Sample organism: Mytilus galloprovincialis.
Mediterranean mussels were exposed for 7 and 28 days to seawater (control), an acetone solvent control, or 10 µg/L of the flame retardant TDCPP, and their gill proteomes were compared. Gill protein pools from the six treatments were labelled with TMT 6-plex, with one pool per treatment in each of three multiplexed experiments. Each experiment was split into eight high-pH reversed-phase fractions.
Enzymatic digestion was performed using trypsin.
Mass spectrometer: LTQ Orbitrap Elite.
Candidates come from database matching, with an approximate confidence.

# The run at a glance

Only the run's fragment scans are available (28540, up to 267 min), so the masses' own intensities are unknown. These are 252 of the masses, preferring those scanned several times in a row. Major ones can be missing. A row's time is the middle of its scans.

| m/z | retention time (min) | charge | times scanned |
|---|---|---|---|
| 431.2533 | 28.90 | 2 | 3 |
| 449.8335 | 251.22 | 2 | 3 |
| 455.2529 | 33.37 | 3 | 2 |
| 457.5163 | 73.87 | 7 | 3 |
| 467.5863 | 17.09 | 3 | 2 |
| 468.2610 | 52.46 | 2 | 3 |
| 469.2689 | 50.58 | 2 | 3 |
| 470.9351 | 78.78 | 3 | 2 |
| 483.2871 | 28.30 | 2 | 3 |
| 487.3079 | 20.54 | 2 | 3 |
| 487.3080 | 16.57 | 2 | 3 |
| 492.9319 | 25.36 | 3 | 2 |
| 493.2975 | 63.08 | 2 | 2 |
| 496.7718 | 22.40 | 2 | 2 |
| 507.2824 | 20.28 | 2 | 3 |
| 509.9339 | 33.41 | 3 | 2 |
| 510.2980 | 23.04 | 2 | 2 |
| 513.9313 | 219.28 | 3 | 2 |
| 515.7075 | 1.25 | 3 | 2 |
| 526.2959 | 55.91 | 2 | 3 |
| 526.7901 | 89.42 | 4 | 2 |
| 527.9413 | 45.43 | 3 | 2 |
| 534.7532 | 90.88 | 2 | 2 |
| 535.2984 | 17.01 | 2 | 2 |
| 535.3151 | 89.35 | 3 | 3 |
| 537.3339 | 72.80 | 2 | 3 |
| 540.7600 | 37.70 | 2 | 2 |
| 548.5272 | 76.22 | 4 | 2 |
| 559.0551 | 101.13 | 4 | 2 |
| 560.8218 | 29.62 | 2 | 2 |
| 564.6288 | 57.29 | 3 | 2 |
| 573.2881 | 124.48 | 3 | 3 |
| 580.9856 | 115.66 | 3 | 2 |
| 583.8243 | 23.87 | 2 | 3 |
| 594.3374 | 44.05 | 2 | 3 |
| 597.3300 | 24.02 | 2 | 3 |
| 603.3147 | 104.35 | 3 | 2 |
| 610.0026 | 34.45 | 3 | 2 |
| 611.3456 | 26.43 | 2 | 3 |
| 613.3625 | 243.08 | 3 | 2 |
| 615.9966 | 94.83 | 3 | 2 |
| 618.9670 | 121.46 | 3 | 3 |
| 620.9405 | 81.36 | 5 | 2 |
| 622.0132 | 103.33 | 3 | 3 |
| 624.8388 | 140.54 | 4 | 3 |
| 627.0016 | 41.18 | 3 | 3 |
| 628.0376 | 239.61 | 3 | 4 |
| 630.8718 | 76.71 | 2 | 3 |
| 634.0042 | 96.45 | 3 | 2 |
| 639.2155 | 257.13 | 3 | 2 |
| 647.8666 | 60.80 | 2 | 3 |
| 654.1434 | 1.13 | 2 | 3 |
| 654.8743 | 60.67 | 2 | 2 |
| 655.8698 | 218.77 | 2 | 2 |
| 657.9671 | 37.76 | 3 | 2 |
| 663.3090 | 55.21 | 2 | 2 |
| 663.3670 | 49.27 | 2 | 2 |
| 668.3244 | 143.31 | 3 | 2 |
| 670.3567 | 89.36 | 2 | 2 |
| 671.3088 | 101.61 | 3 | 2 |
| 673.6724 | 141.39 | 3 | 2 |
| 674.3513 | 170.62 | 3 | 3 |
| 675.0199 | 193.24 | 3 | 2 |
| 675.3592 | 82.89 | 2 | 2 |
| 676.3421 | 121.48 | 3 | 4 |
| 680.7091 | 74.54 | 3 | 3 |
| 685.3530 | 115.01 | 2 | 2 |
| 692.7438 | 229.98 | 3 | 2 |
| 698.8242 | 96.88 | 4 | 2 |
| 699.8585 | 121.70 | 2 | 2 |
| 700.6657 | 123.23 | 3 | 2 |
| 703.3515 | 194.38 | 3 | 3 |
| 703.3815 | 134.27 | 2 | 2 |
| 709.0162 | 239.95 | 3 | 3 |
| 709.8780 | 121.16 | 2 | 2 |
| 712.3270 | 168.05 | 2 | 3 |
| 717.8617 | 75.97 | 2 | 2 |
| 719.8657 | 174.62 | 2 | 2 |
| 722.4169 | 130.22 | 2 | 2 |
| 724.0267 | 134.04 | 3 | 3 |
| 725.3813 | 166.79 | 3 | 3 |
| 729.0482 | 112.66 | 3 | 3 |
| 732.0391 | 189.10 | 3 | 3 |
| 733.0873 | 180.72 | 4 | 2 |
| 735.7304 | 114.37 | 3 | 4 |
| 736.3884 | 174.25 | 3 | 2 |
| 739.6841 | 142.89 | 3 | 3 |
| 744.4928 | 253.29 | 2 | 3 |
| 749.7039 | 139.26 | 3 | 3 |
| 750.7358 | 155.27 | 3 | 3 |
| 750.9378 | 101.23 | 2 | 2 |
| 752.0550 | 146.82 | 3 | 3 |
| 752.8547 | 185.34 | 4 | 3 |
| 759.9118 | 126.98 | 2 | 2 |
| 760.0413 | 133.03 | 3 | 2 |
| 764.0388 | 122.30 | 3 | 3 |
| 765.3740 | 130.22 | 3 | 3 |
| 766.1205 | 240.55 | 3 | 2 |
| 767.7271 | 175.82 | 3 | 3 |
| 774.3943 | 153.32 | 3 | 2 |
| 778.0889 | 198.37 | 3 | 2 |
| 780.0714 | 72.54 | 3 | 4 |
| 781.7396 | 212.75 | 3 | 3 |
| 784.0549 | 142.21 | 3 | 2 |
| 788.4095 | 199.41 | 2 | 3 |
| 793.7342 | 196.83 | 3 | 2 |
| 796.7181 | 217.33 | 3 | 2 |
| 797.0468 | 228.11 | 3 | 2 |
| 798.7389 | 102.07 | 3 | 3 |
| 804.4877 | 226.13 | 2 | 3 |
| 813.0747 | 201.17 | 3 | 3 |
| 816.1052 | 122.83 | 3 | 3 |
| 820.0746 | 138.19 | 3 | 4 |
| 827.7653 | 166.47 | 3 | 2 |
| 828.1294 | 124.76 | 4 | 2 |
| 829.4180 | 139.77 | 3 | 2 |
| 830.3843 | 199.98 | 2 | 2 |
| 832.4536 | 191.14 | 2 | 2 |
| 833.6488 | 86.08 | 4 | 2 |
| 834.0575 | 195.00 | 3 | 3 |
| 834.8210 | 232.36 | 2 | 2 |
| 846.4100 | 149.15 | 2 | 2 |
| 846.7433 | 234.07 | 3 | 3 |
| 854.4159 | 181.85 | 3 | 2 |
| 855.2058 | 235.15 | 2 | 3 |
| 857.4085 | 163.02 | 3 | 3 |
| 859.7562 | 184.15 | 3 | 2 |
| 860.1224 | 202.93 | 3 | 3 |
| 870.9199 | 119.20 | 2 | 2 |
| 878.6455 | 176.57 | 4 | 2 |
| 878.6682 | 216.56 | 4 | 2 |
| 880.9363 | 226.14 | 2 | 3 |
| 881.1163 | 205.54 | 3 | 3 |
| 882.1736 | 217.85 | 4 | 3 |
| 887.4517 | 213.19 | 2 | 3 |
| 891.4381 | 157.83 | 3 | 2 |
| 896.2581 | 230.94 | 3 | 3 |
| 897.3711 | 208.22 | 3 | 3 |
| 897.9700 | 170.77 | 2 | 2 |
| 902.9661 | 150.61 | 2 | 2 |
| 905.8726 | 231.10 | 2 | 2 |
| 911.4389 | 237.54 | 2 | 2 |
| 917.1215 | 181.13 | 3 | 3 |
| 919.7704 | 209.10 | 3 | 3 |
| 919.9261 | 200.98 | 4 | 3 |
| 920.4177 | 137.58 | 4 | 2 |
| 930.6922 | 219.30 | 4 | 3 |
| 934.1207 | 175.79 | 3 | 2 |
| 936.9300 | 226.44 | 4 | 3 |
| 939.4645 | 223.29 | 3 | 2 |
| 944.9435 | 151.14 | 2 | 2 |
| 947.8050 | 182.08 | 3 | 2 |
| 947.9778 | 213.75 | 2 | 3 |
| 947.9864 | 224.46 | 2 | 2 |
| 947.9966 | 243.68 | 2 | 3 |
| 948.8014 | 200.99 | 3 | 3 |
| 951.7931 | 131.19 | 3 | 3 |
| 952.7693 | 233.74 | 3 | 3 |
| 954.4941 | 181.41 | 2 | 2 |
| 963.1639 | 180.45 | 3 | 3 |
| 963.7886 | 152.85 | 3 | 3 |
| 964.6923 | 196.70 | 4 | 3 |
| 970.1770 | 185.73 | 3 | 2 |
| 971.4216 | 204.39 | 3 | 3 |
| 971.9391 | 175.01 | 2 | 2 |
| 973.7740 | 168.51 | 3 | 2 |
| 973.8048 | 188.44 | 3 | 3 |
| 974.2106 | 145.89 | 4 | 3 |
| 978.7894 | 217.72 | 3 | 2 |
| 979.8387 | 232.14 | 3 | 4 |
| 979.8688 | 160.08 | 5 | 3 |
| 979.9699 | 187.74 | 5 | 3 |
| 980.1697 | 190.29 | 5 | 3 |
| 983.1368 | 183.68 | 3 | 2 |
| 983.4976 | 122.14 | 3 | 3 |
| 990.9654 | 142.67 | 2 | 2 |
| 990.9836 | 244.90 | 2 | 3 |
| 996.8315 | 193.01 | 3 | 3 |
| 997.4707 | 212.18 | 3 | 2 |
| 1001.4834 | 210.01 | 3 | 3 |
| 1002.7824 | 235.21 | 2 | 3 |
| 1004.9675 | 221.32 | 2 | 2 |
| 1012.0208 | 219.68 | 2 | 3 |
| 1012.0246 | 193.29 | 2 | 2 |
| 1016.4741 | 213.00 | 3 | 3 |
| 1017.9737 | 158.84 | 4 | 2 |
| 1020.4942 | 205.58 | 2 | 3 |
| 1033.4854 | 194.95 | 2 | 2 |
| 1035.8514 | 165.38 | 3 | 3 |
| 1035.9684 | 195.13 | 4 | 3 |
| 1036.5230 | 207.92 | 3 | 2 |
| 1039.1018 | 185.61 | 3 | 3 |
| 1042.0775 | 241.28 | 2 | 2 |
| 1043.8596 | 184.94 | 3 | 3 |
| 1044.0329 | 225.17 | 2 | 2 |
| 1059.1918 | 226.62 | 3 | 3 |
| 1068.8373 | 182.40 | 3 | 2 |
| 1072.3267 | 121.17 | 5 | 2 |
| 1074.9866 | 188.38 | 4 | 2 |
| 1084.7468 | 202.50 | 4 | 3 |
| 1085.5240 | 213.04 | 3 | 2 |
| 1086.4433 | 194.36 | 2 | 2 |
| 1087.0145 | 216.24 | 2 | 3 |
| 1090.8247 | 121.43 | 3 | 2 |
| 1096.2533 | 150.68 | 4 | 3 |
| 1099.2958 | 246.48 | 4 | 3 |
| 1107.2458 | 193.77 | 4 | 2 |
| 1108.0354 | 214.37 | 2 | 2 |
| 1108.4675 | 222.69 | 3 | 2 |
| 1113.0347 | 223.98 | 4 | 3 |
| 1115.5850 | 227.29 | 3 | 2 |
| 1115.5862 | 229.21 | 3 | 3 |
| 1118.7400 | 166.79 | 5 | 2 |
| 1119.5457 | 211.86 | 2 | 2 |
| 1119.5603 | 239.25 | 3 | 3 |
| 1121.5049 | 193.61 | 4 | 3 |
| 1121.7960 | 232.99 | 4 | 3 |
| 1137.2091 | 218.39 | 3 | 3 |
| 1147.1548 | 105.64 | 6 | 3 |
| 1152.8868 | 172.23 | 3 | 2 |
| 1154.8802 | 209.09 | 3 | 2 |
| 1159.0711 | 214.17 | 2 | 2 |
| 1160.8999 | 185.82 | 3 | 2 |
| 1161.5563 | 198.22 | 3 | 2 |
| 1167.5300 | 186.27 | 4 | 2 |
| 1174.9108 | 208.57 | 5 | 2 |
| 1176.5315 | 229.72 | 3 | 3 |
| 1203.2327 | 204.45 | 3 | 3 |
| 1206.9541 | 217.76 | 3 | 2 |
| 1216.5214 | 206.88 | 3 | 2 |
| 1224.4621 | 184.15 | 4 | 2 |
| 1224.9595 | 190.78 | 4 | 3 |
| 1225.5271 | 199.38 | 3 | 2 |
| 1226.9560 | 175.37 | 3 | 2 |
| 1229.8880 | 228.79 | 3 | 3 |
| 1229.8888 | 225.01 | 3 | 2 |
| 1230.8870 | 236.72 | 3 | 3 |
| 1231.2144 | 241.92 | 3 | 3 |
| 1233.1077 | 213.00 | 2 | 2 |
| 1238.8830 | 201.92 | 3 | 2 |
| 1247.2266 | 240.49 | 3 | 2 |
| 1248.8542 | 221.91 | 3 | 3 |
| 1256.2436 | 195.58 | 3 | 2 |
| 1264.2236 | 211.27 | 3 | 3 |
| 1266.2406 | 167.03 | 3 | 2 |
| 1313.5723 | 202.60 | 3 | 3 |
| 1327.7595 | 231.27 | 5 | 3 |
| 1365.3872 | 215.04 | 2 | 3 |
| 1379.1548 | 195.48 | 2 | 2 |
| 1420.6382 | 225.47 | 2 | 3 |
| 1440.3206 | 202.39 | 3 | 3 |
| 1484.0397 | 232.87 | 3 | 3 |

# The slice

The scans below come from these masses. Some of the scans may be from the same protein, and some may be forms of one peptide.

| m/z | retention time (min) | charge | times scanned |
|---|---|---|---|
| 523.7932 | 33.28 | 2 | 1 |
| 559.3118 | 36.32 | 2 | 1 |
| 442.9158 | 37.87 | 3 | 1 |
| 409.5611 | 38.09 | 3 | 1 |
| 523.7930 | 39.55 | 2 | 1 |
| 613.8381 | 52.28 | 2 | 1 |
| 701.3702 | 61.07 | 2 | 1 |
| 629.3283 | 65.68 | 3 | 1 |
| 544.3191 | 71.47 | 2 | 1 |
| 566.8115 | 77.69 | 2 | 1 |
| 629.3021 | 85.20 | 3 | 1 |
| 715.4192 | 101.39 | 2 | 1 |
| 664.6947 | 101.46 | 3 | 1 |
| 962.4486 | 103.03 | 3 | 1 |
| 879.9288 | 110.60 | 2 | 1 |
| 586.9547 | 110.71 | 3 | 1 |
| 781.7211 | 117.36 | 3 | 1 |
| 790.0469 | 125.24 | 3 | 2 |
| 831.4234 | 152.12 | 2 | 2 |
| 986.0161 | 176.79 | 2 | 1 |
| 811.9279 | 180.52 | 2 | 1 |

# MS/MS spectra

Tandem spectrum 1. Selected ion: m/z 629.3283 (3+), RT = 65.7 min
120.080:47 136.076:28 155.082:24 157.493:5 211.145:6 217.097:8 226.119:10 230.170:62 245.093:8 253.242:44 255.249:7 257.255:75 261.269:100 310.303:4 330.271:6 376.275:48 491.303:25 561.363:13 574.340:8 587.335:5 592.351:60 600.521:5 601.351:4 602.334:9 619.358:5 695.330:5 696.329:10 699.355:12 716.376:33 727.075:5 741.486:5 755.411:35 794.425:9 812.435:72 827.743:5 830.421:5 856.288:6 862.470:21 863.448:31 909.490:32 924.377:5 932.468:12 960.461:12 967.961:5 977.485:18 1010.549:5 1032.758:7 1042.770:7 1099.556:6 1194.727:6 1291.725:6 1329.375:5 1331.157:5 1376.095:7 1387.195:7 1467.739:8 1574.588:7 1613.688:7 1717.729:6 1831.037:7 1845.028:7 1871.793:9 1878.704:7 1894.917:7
Putative peptide: FNEK(tmt)DNPGYTDK(tmt) - 99%
Identified fragments: 376.275 y1; 491.303 y2; 592.351 y3; 755.411 y4; 812.435 y5; 909.490 y6; 863.448 b5; 977.485 b6; 574.340 y3-H2O; 794.425 y5-H2O; 245.093 b2-NH3; 960.461 b6-NH3; 155.082 internal PG; 587.335 internal K(tmt)DN; 601.351 internal NEK(tmt); 602.334 internal EK(tmt)D; 716.376 internal NEK(tmt)D; 120.080 Imm-F; 136.076 Imm-Y; 230.170 whole tag

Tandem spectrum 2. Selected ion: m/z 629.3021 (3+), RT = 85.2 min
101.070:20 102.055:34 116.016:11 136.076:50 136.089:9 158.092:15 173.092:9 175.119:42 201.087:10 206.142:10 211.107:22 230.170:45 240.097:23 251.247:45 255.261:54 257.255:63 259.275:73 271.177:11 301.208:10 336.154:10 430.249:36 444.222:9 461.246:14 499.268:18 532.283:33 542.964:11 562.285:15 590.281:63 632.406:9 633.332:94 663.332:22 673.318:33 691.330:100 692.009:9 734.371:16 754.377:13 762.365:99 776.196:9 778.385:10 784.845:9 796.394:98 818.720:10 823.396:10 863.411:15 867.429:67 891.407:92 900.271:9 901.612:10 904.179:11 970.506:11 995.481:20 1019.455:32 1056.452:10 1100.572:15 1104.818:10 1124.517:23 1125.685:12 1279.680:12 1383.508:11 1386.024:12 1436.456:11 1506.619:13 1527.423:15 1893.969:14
Putative peptide: (tmt)-AEC(cam)TAEQAYTATQGR - 99%
Identified fragments: 175.119 y1; 461.246 y4; 532.283 y5; 633.332 y6; 796.394 y7; 867.429 y8; 995.481 y9; 301.208 b1; 430.249 b2; 590.281 b3; 691.330 b4; 762.365 b5; 891.407 b6; 158.092 y1-NH3; 444.222 y4-NH3; 778.385 y7-H2O; 673.318 b4-H2O; 562.285 a3; 663.332 a4; 734.371 a5; 863.411 a6; 173.092 internal TA; 201.087 internal AE; 336.154 internal AYT; 101.070 Imm-Q; 102.055 Imm-E; 136.076 Imm-Y; 230.170 whole tag

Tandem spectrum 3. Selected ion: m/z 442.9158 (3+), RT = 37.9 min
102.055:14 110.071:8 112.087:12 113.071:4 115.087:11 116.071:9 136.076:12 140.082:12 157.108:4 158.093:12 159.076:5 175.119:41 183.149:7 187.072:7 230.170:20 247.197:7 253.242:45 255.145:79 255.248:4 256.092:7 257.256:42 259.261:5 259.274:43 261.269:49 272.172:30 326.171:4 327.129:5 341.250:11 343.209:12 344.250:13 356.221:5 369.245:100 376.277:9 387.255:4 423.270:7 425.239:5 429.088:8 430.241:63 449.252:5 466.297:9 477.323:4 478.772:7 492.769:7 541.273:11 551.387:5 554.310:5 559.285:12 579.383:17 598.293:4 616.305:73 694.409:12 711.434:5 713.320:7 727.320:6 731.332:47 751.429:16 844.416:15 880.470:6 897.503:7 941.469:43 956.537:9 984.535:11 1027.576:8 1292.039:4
Putative peptide: (tmt)-RPLDGESAPR - 99%
Identified fragments: 175.119 y1; 272.172 y2; 343.209 y3; 430.241 y4; 559.285 y5; 616.305 y6; 731.332 y7; 844.416 y8; 941.469 y9; 711.434 b4; 356.221 b4++; 897.503 b6; 449.252 b6++; 984.535 b7; 492.769 b7++; 157.108 y1-H2O; 158.093 y1-NH3; 255.145 y2-NH3; 541.273 y5-H2O; 598.293 y6-H2O; 713.320 y7-H2O; 466.297 b2-NH3; 579.383 b3-NH3; 694.409 b4-NH3; 751.429 b5-NH3; 880.470 b6-NH3; 956.537 a7; 159.076 internal SA; 187.072 internal GE; 326.171 internal PLD; 102.055 Imm-E; 112.087 Imm-R-NH3; 230.170 whole tag

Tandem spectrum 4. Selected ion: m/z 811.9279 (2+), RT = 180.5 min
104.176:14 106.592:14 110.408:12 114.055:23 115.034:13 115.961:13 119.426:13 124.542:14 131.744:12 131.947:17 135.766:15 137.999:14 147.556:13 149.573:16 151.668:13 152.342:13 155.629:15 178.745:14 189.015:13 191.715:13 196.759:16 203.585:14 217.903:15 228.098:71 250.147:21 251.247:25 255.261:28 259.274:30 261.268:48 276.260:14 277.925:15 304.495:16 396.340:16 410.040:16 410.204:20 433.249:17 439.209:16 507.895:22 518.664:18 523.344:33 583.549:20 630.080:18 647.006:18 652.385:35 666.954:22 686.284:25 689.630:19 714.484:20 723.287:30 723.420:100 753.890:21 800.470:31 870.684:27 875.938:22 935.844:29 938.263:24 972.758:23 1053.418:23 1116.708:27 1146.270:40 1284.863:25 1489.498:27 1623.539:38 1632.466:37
Putative peptide: (ac)-ANLSEETIAEFK(tmt) - 90%
Identified fragments: 523.344 y2; 652.385 y3; 723.420 y4; 114.055 b1; 228.098 b2; 410.204 b4-H2O

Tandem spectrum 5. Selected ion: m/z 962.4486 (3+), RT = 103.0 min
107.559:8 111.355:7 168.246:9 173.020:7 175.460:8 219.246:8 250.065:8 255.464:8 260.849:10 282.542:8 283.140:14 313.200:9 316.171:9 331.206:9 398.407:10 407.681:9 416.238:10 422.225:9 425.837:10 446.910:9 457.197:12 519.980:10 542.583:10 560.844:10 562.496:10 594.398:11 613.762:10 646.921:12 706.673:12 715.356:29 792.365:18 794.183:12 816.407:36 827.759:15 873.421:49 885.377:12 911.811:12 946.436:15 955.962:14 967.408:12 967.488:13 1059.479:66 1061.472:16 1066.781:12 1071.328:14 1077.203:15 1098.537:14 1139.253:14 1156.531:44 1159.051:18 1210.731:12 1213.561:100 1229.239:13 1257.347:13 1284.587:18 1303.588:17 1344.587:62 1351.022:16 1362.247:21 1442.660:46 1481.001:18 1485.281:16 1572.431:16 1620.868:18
Putative peptide: (tmt)-GEQGNTGPQGETGVMGPP(ox)GPP(ox)GFQGDR - 75% or another sequence or form - 25%
Identified fragments: 792.365 y7; 946.436 y9; 1059.479 y10; 1156.531 y11; 1213.561 y12; 1344.587 y13; 416.238 b2; 715.356 b5; 816.407 b6; 873.421 b7; 1098.537 b9; 1284.587 b11; 1442.660 b13; 283.140 internal GPQ

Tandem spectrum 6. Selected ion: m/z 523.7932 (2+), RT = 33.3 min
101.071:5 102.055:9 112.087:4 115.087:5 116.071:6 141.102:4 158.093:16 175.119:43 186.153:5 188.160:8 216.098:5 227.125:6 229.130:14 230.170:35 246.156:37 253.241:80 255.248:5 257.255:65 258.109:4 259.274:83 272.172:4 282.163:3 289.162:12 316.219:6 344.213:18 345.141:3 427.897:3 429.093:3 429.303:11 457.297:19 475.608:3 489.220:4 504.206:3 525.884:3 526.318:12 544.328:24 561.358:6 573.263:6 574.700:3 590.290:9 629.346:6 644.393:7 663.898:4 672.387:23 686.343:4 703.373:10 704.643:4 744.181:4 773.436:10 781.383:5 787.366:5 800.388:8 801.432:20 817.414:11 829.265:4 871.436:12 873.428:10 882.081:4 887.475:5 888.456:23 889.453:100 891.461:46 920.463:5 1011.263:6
Putative peptide: (tmt)-NISQEAR - 85% or another sequence or form - 15%
Identified fragments: 175.119 y1; 246.156 y2; 590.290 y5; 703.373 y6; 344.213 b1; 457.297 b2; 544.328 b3; 672.387 b4; 801.432 b5; 158.093 y1-NH3; 229.130 y2-NH3; 573.263 y5-NH3; 686.343 y6-NH3; 526.318 b3-H2O; 316.219 a1; 429.303 a2; 644.393 a4; 773.436 a5; 345.141 internal SQE; 101.071 Imm-Q; 102.055 Imm-E; 112.087 Imm-R-NH3; 230.170 whole tag

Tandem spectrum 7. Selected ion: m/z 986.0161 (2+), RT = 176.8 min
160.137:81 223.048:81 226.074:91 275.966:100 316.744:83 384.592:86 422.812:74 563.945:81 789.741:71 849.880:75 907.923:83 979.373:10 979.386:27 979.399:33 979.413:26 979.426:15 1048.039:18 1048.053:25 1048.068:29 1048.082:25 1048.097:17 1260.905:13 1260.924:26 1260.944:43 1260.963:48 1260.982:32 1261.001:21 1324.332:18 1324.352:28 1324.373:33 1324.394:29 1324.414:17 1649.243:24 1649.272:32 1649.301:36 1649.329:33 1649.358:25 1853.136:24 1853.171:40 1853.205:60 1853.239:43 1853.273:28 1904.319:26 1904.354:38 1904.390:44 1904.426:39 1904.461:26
Putative peptide: not identified

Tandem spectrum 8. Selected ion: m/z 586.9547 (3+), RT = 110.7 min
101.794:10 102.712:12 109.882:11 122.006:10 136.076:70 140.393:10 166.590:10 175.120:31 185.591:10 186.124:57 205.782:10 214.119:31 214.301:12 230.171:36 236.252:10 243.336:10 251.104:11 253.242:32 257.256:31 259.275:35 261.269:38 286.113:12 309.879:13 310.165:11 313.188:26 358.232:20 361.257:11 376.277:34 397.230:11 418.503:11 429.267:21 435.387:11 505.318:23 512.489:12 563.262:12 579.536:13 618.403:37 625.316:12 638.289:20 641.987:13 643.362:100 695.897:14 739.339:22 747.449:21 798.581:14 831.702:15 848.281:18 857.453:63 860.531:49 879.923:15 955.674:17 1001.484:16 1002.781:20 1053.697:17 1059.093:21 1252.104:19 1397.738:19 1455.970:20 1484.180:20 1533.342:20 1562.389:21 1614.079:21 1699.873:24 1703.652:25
Putative peptide: (tmt)-QAVDVDYTGSGFDR - 99%
Identified fragments: 175.120 y1; 638.289 y6; 739.339 y7; 358.232 b1; 429.267 b2; 643.362 b4; 857.453 b6; 563.262 y5-H2O; 136.076 Imm-Y; 230.171 whole tag

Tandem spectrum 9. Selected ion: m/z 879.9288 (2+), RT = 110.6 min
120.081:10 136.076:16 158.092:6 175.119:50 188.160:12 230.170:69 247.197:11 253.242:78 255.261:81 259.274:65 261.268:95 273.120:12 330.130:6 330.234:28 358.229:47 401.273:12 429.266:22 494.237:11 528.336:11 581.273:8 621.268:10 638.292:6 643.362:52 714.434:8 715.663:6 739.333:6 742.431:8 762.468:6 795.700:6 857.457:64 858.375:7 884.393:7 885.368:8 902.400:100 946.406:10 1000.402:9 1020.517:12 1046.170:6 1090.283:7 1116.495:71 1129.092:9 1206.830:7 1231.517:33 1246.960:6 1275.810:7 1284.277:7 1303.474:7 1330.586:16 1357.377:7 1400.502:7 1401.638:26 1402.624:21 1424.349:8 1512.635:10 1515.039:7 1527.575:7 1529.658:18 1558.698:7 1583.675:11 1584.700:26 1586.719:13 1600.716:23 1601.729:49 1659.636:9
The same neutral mass as scan 8, at another charge and at about the same time. The peaks in common include that scan's b1, b2, b4, b6, y1, y6 and y7.
Putative peptide: (tmt)-QAVDVDYTGSGFDR - 99%
Identified fragments: 175.119 y1; 494.237 y4; 581.273 y5; 638.292 y6; 739.333 y7; 902.400 y8; 1116.495 y10; 1231.517 y11; 1330.586 y12; 1401.638 y13; 358.229 b1; 429.266 b2; 528.336 b3; 643.362 b4; 742.431 b5; 857.457 b6; 1020.517 b7; 158.092 y1-NH3; 273.120 y2-NH3; 621.268 y6-NH3; 884.393 y8-H2O; 885.368 y8-NH3; 1000.402 y9-NH3; 330.234 a1; 401.273 a2; 714.434 a5; 330.130 internal DVD; 120.081 Imm-F; 136.076 Imm-Y; 230.170 whole tag

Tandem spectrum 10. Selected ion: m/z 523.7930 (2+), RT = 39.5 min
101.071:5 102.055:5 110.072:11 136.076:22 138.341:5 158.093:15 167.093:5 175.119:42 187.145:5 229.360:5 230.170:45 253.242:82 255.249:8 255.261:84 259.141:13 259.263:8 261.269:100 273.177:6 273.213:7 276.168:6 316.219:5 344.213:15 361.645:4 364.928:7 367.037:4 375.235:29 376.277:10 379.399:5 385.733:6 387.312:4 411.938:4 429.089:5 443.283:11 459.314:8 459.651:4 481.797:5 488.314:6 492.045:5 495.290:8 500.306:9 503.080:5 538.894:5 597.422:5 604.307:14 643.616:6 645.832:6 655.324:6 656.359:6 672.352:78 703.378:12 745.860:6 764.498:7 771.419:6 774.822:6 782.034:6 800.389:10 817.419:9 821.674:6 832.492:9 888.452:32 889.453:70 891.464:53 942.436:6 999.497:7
Putative peptide: (tmt)-NVGGDVTR - 85% or another sequence or form - 15%
Identified fragments: 175.119 y1; 276.168 y2; 375.235 y3; 604.307 y6; 703.378 y7; 344.213 b1; 443.283 b2; 500.306 b3; 672.352 b5; 771.419 b6; 158.093 y1-NH3; 259.141 y2-NH3; 655.324 b5-NH3; 316.219 a1; 230.170 whole tag

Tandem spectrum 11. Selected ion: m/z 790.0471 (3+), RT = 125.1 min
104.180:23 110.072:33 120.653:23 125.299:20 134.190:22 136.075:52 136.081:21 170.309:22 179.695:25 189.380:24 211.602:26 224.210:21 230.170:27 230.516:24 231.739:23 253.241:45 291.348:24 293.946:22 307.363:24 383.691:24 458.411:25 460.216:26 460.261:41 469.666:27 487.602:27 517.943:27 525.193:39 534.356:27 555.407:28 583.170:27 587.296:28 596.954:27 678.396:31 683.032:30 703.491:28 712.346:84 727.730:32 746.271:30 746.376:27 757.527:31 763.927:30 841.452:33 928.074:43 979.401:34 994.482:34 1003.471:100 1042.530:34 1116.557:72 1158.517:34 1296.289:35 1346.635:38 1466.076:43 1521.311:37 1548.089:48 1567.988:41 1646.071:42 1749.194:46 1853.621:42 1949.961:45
Putative peptide: (tmt)-TEHDFYETIQESQNIER - 90%
Identified fragments: 746.376 y6; 1003.471 y8; 1116.557 y9; 1346.635 y11; 460.261 b2; 712.346 b4; 110.072 Imm-H; 136.075 Imm-Y; 230.170 whole tag

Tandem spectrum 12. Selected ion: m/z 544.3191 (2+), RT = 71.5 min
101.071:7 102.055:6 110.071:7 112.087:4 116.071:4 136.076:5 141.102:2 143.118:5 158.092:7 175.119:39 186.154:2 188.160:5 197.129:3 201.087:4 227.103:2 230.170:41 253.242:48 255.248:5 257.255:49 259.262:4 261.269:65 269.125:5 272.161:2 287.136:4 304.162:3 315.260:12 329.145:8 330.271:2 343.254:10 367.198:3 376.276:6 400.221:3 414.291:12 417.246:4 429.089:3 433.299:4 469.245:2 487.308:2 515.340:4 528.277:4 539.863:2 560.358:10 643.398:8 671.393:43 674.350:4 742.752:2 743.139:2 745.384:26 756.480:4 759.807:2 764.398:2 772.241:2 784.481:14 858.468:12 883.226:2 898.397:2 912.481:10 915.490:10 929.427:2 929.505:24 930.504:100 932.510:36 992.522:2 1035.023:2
Putative peptide: (tmt)-IAEQIER - 50% or another sequence or form - 50%
Identified fragments: 175.119 y1; 304.162 y2; 417.246 y3; 674.350 y5; 745.384 y6; 343.254 b1; 414.291 b2; 671.393 b4; 784.481 b5; 158.092 y1-NH3; 287.136 y2-NH3; 400.221 y3-NH3; 528.277 y4-NH3; 315.260 a1; 515.340 a3; 643.398 a4; 756.480 a5; 329.145 internal AEQ; 101.071 Imm-Q; 102.055 Imm-E; 112.087 Imm-R-NH3; 230.170 whole tag

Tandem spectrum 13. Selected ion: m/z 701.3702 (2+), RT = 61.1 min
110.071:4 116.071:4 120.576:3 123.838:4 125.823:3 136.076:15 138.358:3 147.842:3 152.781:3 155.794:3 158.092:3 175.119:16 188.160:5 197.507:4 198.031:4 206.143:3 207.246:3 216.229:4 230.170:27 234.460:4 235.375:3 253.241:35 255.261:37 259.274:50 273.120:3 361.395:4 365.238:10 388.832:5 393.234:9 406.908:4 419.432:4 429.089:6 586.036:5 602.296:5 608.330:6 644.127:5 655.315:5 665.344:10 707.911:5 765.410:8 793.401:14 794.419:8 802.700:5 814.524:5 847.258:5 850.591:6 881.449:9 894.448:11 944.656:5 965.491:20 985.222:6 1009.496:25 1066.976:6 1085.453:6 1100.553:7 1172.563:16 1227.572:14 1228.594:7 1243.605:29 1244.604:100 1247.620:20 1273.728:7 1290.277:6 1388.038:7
Putative peptide: (tmt)-YQSGQTAYVR - 98%
Identified fragments: 175.119 y1; 794.419 y7; 881.449 y8; 1009.496 y9; 393.234 b1; 608.330 b3; 665.344 b4; 793.401 b5; 894.448 b6; 965.491 b7; 158.092 y1-NH3; 365.238 a1; 765.410 a5; 273.120 internal QSG; 136.076 Imm-Y; 230.170 whole tag

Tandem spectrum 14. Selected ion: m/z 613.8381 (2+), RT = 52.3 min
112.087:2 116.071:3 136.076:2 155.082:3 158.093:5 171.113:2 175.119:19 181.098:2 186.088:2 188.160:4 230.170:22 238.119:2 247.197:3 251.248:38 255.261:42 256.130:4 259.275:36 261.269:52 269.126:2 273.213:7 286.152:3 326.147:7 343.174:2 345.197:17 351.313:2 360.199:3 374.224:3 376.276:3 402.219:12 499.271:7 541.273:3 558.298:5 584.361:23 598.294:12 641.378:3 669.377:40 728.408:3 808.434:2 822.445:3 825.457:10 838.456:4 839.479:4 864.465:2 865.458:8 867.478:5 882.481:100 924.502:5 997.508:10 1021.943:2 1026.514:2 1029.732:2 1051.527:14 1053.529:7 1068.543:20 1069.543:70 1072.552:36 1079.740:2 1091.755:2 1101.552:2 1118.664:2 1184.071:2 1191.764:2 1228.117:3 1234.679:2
Putative peptide: (tmt)-DGPIGPTGQR - 99%
Identified fragments: 175.119 y1; 360.199 y3; 558.298 y5; 728.408 y7; 825.457 y8; 882.481 y9; 345.197 b1; 402.219 b2; 499.271 b3; 669.377 b5; 867.478 b7; 924.502 b8; 158.093 y1-NH3; 286.152 y2-NH3; 343.174 y3-NH3; 541.273 y5-NH3; 598.294 y6-NH3; 808.434 y8-NH3; 864.465 y9-H2O; 865.458 y9-NH3; 374.224 a2; 641.378 a5; 839.479 a7; 238.119 internal GPT-H2O; 256.130 internal GPT; 112.087 Imm-R-NH3; 230.170 whole tag

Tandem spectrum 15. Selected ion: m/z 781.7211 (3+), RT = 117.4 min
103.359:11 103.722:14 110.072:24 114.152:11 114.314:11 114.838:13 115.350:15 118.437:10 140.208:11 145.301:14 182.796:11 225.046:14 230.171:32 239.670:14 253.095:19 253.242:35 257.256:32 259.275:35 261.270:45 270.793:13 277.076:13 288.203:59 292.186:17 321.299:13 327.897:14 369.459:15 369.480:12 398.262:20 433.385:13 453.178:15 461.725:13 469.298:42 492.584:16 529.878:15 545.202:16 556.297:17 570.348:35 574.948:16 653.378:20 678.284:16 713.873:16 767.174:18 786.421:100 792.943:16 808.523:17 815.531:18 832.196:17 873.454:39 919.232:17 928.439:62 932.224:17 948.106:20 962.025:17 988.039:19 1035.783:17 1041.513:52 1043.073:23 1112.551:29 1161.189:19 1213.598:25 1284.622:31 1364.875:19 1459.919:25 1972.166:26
Putative peptide: (tmt)-PAATTDSQETAIDC(cam)LHDLR - 99%
Identified fragments: 288.203 y2; 653.378 y5; 928.439 y7; 1041.513 y8; 1112.551 y9; 1213.598 y10; 398.262 b2; 469.298 b3; 570.348 b4; 786.421 b6; 873.454 b7; 1284.622 b11-H2O; 110.072 Imm-H; 230.171 whole tag

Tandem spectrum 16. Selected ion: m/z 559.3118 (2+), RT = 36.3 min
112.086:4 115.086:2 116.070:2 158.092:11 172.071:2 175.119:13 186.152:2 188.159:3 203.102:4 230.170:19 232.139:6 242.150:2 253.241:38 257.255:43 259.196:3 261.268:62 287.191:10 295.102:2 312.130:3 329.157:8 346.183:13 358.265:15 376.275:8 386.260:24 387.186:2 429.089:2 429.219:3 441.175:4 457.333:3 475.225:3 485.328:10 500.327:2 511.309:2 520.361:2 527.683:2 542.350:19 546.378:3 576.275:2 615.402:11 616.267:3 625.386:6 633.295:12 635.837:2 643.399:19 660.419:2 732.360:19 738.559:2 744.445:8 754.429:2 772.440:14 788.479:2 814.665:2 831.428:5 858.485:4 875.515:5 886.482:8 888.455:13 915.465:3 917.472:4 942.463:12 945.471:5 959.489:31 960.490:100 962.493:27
Putative peptide: (tmt)-GVVGTENGR - 99%
Identified fragments: 175.119 y1; 232.139 y2; 346.183 y3; 475.225 y4; 576.275 y5; 633.295 y6; 732.360 y7; 831.428 y8; 287.191 b1; 386.260 b2; 485.328 b3; 542.350 b4; 643.399 b5; 772.440 b6; 886.482 b7; 158.092 y1-NH3; 329.157 y3-NH3; 616.267 y6-NH3; 625.386 b5-H2O; 754.429 b6-H2O; 259.196 a1; 358.265 a2; 457.333 a3; 615.402 a5; 744.445 a6; 858.485 a7; 387.186 internal VGTE; 112.086 Imm-R-NH3; 230.170 whole tag

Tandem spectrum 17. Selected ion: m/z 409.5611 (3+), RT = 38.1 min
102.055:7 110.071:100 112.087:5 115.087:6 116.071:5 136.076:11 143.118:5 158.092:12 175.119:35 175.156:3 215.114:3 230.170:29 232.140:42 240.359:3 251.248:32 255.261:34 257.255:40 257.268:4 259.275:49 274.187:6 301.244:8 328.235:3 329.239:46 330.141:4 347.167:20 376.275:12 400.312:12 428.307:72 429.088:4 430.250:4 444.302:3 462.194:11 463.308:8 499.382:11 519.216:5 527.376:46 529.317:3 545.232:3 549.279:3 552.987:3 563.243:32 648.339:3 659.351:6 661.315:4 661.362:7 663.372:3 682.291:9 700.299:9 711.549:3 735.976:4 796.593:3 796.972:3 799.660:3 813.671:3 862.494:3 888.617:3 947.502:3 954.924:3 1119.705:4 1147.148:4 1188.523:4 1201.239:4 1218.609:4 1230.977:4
Putative peptide: (tmt)-VVVHTDDGR - 99%
Identified fragments: 175.119 y1; 232.140 y2; 347.167 y3; 462.194 y4; 563.243 y5; 700.299 y6; 329.239 b1; 428.307 b2; 527.376 b3; 158.092 y1-NH3; 215.114 y2-NH3; 330.141 y3-NH3; 545.232 y5-H2O; 682.291 y6-H2O; 862.494 b6-H2O; 301.244 a1; 400.312 a2; 499.382 a3; 110.071 Imm-H; 112.087 Imm-R-NH3; 230.170 whole tag

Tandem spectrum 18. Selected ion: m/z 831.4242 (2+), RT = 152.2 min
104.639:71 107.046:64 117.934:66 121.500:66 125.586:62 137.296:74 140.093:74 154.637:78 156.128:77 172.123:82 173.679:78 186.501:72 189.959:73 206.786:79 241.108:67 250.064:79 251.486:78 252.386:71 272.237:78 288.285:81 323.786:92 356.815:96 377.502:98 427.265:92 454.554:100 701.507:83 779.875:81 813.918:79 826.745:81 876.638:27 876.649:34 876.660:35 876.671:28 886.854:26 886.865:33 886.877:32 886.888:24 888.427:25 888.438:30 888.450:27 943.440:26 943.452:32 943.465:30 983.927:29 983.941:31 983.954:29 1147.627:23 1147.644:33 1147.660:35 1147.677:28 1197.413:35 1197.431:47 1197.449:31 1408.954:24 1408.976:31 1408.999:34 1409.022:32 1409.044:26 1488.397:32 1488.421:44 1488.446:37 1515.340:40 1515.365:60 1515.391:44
Putative peptide: no confident match

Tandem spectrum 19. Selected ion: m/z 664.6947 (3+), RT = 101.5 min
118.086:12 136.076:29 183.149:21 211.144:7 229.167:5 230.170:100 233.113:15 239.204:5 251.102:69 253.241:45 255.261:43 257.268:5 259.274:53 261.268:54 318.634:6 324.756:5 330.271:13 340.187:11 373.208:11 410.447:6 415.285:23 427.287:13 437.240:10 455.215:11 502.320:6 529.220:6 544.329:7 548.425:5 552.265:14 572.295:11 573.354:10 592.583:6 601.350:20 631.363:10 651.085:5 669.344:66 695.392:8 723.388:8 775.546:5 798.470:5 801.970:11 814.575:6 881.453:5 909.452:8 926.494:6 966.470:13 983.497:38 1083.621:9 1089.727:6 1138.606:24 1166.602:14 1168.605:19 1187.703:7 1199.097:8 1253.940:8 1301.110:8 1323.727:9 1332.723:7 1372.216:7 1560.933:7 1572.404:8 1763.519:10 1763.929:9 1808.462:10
Putative peptide: DYSK(tmt)GEGK(tmt)PPIEDV - 99%
Identified fragments: 118.086 y1; 233.113 y2; 572.295 y5; 669.344 y6; 1083.621 y8; 723.388 b4; 909.452 b6; 966.470 b7; 1323.727 b8; 251.102 a2; 695.392 a4; 881.453 a6; 340.187 internal PIE; 437.240 internal PPIE; 455.215 internal PIED; 502.320 internal SK(tmt)G; 544.329 internal K(tmt)GE; 552.265 internal PPIED; 601.350 internal K(tmt)GEG; 631.363 internal SK(tmt)GE; 136.076 Imm-Y; 230.170 whole tag

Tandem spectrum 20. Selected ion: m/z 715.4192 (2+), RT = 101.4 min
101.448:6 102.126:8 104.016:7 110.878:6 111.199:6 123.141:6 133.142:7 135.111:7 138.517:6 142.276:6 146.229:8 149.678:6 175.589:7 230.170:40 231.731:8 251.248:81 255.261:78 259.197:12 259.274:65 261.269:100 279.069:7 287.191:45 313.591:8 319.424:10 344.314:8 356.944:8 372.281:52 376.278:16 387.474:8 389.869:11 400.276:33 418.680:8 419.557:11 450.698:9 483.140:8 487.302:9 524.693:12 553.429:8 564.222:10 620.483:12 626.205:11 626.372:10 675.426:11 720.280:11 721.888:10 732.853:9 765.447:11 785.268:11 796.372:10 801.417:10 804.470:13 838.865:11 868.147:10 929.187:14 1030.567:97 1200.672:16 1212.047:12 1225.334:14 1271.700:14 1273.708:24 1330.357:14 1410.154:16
Putative peptide: (tmt)-GIPEEEGLK(tmt) - 95%
Identified fragments: 376.278 y1; 675.426 y4; 804.470 y5; 1030.567 y7; 287.191 b1; 400.276 b2; 626.372 b4; 259.197 a1; 372.281 a2; 230.170 whole tag

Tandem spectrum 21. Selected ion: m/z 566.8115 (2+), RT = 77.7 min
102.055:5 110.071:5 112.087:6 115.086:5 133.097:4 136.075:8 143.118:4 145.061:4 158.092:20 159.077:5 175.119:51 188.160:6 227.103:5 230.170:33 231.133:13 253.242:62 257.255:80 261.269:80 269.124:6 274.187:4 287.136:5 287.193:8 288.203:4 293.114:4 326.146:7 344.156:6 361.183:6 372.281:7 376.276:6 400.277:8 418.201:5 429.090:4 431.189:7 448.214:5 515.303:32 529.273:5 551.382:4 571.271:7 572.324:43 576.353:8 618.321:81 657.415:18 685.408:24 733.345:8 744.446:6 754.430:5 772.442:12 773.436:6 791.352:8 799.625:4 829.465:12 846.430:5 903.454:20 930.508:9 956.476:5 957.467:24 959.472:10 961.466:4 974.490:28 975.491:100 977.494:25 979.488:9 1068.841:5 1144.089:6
Putative peptide: (tmt)-GLDGLSGER - 99%
Identified fragments: 175.119 y1; 361.183 y3; 448.214 y4; 618.321 y6; 733.345 y7; 846.430 y8; 287.193 b1; 400.277 b2; 515.303 b3; 572.324 b4; 685.408 b5; 772.442 b6; 829.465 b7; 158.092 y1-NH3; 287.136 y2-NH3; 344.156 y3-NH3; 431.189 y4-NH3; 754.430 b6-H2O; 372.281 a2; 657.415 a5; 744.446 a6; 102.055 Imm-E; 112.087 Imm-R-NH3; 230.170 whole tag

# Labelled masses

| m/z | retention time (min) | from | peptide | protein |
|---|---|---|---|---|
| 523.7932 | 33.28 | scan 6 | (tmt)-NISQEAR | Uncharacterized protein (A0A8B6FP06) |
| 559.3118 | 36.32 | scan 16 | (tmt)-GVVGTENGR | Transglutaminase-like domain-containing protein (A0A8B6H439) |
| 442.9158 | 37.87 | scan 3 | (tmt)-RPLDGESAPR | Uncharacterized protein (A0A8B6FP06) |
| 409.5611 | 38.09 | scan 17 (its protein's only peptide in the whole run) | (tmt)-VVVHTDDGR | Ribosome-recycling factor, mitochondrial (A0A8B6HQ59) (rests on one peptide) |
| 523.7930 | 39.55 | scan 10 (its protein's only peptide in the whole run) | (tmt)-NVGGDVTR | WW domain-binding protein 11 (A0A8B6D2R5) (rests on one peptide) |
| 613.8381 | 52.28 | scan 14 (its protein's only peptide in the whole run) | (tmt)-DGPIGPTGQR | Collagen, type V/XI/XXIV/XXVII, alpha (A0A8B6G747) (rests on one peptide) |
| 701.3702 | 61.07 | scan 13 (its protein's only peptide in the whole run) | (tmt)-YQSGQTAYVR | Nidogen (Entactin) (A0A8B6HLK7) (rests on one peptide) |
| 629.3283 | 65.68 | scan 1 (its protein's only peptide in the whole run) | FNEK(tmt)DNPGYTDK(tmt) | D-dopachrome decarboxylase (A0A8B6GY60) (rests on one peptide) |
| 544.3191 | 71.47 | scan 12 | (tmt)-IAEQIER (uncertain) | 14-3-3 protein gamma/eta (A0A8B6CDR3), if the peptide is right |
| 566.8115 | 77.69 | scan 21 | (tmt)-GLDGLSGER | Collagen, type IV, alpha (A0A8B6CLB1) |
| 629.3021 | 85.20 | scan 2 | (tmt)-AEC(cam)TAEQAYTATQGR | Malic enzyme (A0A8B6DXM7) |
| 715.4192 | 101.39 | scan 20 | (tmt)-GIPEEEGLK(tmt) | Malic enzyme (A0A8B6DXM7) |
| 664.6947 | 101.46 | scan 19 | DYSK(tmt)GEGK(tmt)PPIEDV | Uncharacterized protein (A0A8B6H837) |
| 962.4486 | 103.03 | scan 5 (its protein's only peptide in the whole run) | (tmt)-GEQGNTGPQGETGVMGPP(ox)GPP(ox)GFQGDR (uncertain) | Collagen, type V/XI/XXIV/XXVII, alpha (A0A8B6G747), if the peptide is right (rests on one peptide) |
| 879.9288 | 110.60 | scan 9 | (tmt)-QAVDVDYTGSGFDR | Uncharacterized protein (A0A8B6GZT6) |
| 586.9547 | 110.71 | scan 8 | (tmt)-QAVDVDYTGSGFDR | Uncharacterized protein (A0A8B6GZT6) |
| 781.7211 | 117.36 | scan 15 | (tmt)-PAATTDSQETAIDC(cam)LHDLR | MAGUK p55 subfamily member 6 (A0A8B6DCW7) |
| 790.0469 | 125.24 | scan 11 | (tmt)-TEHDFYETIQESQNIER | MAGUK p55 subfamily member 6 (A0A8B6DCW7) |
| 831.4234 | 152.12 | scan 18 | unknown | - |
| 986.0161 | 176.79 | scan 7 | unknown | - |
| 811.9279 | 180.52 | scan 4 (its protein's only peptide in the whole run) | (ac)-ANLSEETIAEFK(tmt) | EF-hand domain-containing protein (A0A8B6EFT4) (rests on one peptide) |

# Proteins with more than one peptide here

- Scans 2 and 20: 2 peptides of Malic enzyme (MGAL_10B065400, A0A8B6DXM7). These scans cover residues 367-375 and 461-475 of its 614 residues.
- Scans 3 and 6: 2 peptides of Uncharacterized protein (MGAL_10B042154, A0A8B6FP06). These scans cover residues 292-298 and 429-438 of its 617 residues.
- Scans 11 and 15: 2 peptides of MAGUK p55 subfamily member 6 (MGAL_10B005294, A0A8B6DCW7). These scans cover residues 2-20 and 511-527 of its 569 residues.